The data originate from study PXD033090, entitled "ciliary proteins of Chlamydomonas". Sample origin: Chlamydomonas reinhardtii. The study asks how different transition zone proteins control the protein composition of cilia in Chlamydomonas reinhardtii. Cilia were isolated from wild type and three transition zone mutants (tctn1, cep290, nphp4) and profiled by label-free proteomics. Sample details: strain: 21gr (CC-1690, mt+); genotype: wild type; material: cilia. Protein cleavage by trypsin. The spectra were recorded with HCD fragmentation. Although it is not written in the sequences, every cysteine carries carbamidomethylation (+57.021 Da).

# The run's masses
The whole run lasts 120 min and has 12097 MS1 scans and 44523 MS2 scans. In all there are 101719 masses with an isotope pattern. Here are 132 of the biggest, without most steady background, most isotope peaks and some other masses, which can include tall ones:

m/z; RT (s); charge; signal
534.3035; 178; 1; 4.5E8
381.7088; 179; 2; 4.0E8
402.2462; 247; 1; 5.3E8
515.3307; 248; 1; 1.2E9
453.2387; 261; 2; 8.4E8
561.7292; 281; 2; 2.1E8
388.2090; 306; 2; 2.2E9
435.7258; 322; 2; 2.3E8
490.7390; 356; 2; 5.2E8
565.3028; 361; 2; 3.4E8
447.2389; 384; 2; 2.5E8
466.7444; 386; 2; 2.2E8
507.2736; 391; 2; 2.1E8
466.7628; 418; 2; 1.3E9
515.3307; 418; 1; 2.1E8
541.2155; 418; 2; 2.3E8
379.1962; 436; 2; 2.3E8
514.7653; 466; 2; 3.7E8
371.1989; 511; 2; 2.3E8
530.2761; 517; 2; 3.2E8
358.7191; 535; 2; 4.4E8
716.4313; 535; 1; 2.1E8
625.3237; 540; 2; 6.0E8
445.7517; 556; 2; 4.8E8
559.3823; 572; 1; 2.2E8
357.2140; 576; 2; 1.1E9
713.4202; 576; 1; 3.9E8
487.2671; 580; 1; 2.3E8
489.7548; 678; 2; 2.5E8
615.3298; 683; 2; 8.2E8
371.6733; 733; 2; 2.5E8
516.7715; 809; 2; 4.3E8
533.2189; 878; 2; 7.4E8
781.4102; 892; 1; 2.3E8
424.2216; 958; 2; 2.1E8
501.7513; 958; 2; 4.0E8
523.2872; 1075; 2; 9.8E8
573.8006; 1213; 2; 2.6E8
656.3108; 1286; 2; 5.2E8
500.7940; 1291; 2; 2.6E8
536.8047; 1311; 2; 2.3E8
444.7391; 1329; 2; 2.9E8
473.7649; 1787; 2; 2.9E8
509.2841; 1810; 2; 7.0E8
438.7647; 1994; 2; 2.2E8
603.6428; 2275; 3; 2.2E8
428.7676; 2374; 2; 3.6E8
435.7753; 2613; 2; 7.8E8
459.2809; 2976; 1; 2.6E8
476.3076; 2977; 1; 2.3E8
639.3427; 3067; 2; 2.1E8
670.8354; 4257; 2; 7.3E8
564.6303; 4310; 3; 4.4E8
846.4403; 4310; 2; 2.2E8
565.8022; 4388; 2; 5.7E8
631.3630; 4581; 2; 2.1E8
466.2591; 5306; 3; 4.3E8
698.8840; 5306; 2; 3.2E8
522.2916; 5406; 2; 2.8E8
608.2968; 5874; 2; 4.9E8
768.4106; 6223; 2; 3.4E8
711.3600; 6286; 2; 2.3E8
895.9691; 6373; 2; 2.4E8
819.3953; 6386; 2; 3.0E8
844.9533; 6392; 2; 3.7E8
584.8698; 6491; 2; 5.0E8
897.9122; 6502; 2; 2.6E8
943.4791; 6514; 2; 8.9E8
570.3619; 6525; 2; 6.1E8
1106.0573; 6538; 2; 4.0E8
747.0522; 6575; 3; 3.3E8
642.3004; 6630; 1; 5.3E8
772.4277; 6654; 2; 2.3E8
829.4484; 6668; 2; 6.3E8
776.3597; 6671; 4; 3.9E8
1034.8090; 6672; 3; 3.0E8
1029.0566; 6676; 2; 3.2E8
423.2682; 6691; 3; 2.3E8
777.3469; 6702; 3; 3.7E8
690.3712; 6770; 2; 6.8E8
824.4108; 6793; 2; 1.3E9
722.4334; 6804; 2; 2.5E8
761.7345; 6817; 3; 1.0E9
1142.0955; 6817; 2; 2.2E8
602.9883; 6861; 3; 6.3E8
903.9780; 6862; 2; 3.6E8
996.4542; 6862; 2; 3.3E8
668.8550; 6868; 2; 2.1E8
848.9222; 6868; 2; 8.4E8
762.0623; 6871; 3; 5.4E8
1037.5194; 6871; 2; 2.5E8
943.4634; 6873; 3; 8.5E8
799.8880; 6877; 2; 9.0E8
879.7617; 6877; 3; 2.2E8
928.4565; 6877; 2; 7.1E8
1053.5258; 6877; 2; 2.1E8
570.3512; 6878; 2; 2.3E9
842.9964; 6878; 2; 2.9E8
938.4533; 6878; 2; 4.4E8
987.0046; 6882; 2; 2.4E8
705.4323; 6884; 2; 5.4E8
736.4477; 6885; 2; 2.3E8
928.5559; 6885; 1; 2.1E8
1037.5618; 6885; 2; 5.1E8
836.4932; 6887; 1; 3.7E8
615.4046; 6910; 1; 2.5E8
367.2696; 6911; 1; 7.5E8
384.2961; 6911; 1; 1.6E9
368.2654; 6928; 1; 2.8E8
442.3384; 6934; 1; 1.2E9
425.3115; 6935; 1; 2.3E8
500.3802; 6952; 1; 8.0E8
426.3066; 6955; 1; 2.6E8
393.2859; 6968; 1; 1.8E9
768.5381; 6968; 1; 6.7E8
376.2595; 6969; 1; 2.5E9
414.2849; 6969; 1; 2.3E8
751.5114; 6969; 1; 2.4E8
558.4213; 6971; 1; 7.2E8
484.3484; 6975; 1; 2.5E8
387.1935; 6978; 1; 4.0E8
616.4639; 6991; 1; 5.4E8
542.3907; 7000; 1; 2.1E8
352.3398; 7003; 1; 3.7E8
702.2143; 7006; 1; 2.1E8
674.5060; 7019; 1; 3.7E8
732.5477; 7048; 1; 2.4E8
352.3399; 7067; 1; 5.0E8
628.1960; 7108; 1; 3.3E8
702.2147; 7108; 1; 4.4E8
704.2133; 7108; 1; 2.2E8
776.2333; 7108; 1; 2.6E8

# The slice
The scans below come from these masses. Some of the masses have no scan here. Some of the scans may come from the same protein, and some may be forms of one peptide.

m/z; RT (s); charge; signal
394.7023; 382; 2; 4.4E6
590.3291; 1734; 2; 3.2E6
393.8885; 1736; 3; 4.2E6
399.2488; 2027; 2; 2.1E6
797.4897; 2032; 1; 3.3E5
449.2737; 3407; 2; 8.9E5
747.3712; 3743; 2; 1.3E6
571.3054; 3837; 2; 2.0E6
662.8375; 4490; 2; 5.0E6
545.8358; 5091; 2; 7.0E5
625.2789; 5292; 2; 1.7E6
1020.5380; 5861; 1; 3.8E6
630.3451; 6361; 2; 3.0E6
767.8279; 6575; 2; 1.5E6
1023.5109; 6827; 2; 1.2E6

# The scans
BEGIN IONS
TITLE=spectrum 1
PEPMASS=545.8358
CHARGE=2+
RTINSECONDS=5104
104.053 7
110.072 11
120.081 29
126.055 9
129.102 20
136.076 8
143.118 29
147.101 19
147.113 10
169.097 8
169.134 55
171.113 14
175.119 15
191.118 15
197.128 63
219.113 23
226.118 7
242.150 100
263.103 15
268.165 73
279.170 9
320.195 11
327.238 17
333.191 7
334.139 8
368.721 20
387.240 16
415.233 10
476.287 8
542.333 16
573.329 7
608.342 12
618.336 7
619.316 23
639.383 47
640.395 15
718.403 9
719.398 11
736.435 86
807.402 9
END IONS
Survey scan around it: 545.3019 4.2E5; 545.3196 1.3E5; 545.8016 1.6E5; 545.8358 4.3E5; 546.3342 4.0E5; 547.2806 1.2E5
Likeliest peptide: AGLLPPPALNK
Assignment confidence: very strong
Ions assigned: 129.102 is y1-H2O+, 147.113 is y1+, 242.150 is b3+, 320.195 is y6++, 368.721 is y7++, 476.287 is int(PPPAL), 542.333 is y5+, 639.383 is y6+, 736.435 is y7+

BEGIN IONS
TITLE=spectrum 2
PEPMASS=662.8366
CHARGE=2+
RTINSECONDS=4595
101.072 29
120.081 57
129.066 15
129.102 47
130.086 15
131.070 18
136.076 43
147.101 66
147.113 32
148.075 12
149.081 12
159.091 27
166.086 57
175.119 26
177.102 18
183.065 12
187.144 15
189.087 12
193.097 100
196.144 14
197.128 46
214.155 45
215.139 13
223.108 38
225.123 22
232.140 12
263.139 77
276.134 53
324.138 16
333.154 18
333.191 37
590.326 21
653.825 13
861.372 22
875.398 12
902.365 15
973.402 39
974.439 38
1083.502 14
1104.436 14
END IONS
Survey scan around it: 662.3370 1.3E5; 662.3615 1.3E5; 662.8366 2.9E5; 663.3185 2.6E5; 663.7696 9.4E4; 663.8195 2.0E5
Likeliest peptide: QLGDGTYGTVWK
Assignment confidence: strong
Ions assigned: 101.072 is a1+, 129.102 is y1-H2O+, 130.086 is y1-NH3+, 136.076 is imm Y, 147.113 is y1+, 159.091 is imm W, 214.155 is a2+, 225.123 is b2-NH3+, 333.191 is y2+, 590.326 is y5+, 653.825 is p-H2O++, 875.398 is b9-H2O+, 974.439 is b10-H2O+, 1083.502 is y10+

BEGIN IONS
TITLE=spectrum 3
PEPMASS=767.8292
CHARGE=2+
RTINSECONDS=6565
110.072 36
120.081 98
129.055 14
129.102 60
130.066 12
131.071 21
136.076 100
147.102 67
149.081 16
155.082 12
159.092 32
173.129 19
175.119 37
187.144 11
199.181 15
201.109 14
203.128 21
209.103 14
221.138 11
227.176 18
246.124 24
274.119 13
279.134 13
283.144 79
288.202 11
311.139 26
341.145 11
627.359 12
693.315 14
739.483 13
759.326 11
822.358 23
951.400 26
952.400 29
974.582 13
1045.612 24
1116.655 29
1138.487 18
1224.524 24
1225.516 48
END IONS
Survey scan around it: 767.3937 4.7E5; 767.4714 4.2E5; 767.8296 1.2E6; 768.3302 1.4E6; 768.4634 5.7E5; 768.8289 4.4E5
Likeliest peptide: FYSWEECMNLR
Assignment confidence: very strong
Ions assigned: 120.081 is imm F, 136.076 is imm Y, 159.092 is imm W, 175.119 is y1+, 246.124 is int(SW-CO), 274.119 is int(SW), 283.144 is a2+, 288.202 is y2+, 311.139 is b2+, 693.315 is y5+, 822.358 is y6+, 951.400 is y7+, 952.400 is y7+ M+1

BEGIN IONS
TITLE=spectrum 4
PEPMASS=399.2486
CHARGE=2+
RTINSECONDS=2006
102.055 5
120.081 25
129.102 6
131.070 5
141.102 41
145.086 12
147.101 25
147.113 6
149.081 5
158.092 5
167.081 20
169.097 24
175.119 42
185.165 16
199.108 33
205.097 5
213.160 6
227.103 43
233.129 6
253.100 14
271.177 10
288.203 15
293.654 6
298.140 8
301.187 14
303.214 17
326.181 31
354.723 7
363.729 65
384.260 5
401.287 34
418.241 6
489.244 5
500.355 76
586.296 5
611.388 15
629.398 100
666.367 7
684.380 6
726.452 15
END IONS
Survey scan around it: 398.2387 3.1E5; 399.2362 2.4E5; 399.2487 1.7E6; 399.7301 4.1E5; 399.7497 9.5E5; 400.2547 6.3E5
Likeliest peptide: APEVLLR
Assignment confidence: very strong
Ions assigned: 102.055 is imm E, 141.102 is a2+, 158.092 is y1-NH3+, 169.097 is b2+, 175.119 is y1+, 185.165 is int(VL-CO), 199.108 is int(PE-CO), 213.160 is int(VL), 227.103 is int(PE), 271.177 is y2-NH3+, 288.203 is y2+, 298.140 is b3+, 354.723 is y6-H2O++, 363.729 is y6++, 384.260 is y3-NH3+, 401.287 is y3+, 500.355 is y4+, 611.388 is y5-H2O+, 629.398 is y5+, 726.452 is y6+

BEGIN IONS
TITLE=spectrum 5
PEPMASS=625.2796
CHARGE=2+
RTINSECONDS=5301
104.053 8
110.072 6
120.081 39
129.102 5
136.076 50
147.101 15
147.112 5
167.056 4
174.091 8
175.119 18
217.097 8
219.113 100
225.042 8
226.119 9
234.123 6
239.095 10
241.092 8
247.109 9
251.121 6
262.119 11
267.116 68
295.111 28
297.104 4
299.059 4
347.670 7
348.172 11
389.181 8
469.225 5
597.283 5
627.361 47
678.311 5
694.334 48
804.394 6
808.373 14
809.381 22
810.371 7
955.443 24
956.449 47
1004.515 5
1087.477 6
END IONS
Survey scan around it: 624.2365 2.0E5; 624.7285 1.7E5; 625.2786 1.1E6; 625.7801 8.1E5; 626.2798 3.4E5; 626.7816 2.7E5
Likeliest peptide: YMFNPQYMR
Assignment confidence: very strong
Ions assigned: 104.053 is imm M, 120.081 is imm F, 136.076 is imm Y, 175.119 is y1+, 226.119 is int(PQ), 234.123 is int(FN-CO), 262.119 is int(FN), 267.116 is a2+, 295.111 is b2+, 347.670 is y5++, 389.181 is int(PQY), 469.225 is y3+, 597.283 is y4+, 694.334 is y5+, 808.373 is y6+, 955.443 is y7+

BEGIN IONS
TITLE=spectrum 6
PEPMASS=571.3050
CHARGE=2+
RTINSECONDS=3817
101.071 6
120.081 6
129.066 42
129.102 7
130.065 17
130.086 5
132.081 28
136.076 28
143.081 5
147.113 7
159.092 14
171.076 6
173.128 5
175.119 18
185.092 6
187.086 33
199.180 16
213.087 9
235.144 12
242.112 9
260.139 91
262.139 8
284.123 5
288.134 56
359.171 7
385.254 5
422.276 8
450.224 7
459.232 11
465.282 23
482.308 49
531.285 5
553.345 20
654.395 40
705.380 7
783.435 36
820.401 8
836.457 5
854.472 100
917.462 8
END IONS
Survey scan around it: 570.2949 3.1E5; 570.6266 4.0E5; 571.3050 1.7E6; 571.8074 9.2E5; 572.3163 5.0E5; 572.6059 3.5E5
Likeliest peptide: TWAETAPPLR
Assignment confidence: very strong
Ions assigned: 159.092 is imm W, 175.119 is y1+, 260.139 is a2+, 288.134 is b2+, 359.171 is b3+, 385.254 is y3+, 465.282 is y4-NH3+, 482.308 is y4+, 553.345 is y5+, 654.395 is y6+, 783.435 is y7+, 836.457 is y8-H2O+, 854.472 is y8+

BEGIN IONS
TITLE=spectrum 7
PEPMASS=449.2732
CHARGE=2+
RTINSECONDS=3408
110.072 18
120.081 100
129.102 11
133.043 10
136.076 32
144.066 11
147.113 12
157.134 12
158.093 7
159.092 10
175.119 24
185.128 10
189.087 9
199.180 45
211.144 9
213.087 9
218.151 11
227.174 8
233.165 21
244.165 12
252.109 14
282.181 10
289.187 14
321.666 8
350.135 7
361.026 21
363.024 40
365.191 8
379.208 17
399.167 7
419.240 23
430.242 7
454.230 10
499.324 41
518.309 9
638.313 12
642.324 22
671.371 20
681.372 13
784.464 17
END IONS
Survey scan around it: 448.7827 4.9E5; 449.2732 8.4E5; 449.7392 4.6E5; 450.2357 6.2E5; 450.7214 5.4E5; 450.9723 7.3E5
Likeliest peptide: ILGDPLAAK
Assignment confidence: very strong
Ions assigned: 129.102 is y1-H2O+, 147.113 is y1+, 199.180 is a2+, 218.151 is y2+, 227.174 is b2+, 282.181 is int(PLA), 289.187 is y3+, 499.324 is y5+, 671.371 is y7+, 784.464 is y8+

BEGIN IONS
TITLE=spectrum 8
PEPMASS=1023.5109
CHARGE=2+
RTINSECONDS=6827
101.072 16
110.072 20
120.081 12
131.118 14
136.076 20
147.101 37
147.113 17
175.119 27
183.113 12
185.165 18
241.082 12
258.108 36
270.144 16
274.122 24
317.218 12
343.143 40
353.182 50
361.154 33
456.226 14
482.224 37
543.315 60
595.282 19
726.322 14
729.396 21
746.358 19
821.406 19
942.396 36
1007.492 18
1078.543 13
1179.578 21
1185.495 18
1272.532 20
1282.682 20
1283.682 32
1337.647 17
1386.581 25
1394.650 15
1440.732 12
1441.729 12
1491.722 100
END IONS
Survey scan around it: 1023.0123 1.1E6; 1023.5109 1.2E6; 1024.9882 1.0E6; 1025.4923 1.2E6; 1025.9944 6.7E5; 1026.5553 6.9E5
Likeliest peptide: ICSIMGTPTQQVWPEGLK with an M+1 precursor
Assignment confidence: very weak
Alternative assignments: ICSIMGTPTQQ(+0.98)VWPEGLK (very weak); ICSIMGTPTQ(+0.98)QVWPEGLK (very weak)
Ions assigned (top candidate): 101.072 is imm Q, 147.113 is y1+, 274.122 is b2+, 317.218 is y3+, 343.143 is b3-H2O+, 361.154 is b3+, 456.226 is b4-H2O+, 543.315 is y5+, 729.396 is y6+, 1282.682 is y11+, 1283.682 is y11+ M+1

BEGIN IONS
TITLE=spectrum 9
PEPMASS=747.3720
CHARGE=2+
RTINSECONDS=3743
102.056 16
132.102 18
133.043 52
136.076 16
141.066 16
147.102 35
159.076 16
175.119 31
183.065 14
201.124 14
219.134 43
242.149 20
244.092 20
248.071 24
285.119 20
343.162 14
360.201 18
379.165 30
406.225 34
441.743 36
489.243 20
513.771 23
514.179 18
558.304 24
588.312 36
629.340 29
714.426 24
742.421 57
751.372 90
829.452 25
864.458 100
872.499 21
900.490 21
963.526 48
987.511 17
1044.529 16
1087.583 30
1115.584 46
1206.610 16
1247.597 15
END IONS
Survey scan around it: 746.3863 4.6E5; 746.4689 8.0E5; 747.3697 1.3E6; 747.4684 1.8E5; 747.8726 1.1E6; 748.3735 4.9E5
Likeliest peptide: GTENEVLYVENAR
Assignment confidence: strong
Ions assigned: 102.056 is imm E, 136.076 is imm Y, 141.066 is b2-H2O+, 159.076 is b2+, 175.119 is y1+, 343.162 is int(NEV), 360.201 is y3+, 489.243 is y4+, 514.179 is b5-NH3+, 588.312 is y5+, 751.372 is y6+, 864.458 is y7+, 963.526 is y8+, 1206.610 is y10+

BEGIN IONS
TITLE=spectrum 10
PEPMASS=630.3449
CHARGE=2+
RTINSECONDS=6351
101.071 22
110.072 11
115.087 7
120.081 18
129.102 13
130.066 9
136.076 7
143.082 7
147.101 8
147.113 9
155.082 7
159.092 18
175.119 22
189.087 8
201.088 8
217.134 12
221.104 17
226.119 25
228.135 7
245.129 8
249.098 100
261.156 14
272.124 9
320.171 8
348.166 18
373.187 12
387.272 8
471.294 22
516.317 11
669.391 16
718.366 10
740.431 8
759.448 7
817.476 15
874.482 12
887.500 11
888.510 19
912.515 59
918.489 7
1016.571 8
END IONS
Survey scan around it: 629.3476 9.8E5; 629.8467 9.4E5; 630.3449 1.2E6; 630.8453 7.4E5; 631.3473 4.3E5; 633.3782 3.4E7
Likeliest peptide: FPQFAPTPLNK
Assignment confidence: very strong
Ions assigned: 101.071 is imm Q, 120.081 is imm F, 129.102 is y1-H2O+, 147.113 is y1+, 217.134 is a2+, 245.129 is b2+, 261.156 is y2+, 373.187 is b3+, 471.294 is y4+, 669.391 is y6+, 740.431 is y7+, 887.500 is y8+

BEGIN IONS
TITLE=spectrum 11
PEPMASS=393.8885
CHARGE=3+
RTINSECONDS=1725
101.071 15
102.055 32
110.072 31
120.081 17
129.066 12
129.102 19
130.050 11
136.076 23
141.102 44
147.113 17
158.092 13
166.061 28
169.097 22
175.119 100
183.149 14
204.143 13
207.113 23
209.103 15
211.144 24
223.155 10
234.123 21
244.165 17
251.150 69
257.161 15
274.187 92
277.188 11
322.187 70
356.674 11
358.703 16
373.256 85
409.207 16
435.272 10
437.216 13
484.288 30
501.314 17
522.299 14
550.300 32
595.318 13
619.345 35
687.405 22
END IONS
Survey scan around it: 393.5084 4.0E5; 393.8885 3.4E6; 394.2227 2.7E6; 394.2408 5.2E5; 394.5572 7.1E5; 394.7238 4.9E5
Likeliest peptide: IHALDEQVVR
Assignment confidence: very strong
Ions assigned: 101.071 is imm Q, 102.055 is imm E, 110.072 is imm H, 158.092 is y1-NH3+, 175.119 is y1+, 209.103 is int(HA), 223.155 is a2+, 251.150 is b2+, 257.161 is y2-NH3+, 274.187 is y2+, 322.187 is b3+, 373.256 is y3+, 435.272 is b4+, 437.216 is int(HALD), 484.288 is y4-NH3+, 501.314 is y4+, 550.300 is b5+

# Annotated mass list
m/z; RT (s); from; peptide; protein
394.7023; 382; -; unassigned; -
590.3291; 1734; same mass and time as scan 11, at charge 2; IHALDEQVVR; a variant or close relative of CCDC39
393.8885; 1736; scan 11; IHALDEQVVR; a variant or close relative of CCDC39
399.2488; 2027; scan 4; APEVLLR; non-specific serine/threonine protein kinase (A0A2K3CTL5)
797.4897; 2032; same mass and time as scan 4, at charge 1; APEVLLR; non-specific serine/threonine protein kinase (A0A2K3CTL5)
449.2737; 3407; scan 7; ILGDPLAAK; non-specific serine/threonine protein kinase (A0A2K3CTL5)
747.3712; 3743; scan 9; GTENEVLYVENAR; CCDC39
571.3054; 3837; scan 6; TWAETAPPLR; non-specific serine/threonine protein kinase (A0A2K3CTL5)
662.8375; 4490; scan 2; QLGDGTYGTVWK; non-specific serine/threonine protein kinase (A0A2K3CTL5)
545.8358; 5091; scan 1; AGLLPPPALNK; non-specific serine/threonine protein kinase (A0A2K3CTL5)
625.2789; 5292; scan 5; YMFNPQYMR; CFAP99
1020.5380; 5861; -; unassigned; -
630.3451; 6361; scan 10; FPQFAPTPLNK; non-specific serine/threonine protein kinase (A0A2K3CTL5)
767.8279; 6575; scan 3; FYSWEECMNLR; non-specific serine/threonine protein kinase (A0A2K3CTL5)
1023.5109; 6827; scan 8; ICSIMGTPTQQVWPEGLK with an M+1 precursor (modification uncertain); non-specific serine/threonine protein kinase (A0A2K3CTL5)

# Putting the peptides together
- Scans 1, 2, 3, 4, 6, 7, 8 and 10: 8 peptides of non-specific serine/threonine protein kinase (CHLRE_16g661100v5, A0A2K3CTL5). These scans cover residues 9-20, 39-49, 166-172, 211-228, 237-247, 329-338, 510-520 and 569-577 of its 585 residues.
- Scans 9 and 11: 2 peptides of Coiled-coil domain-containing protein 39 (CCDC39, A8IQE0) or of its close relatives.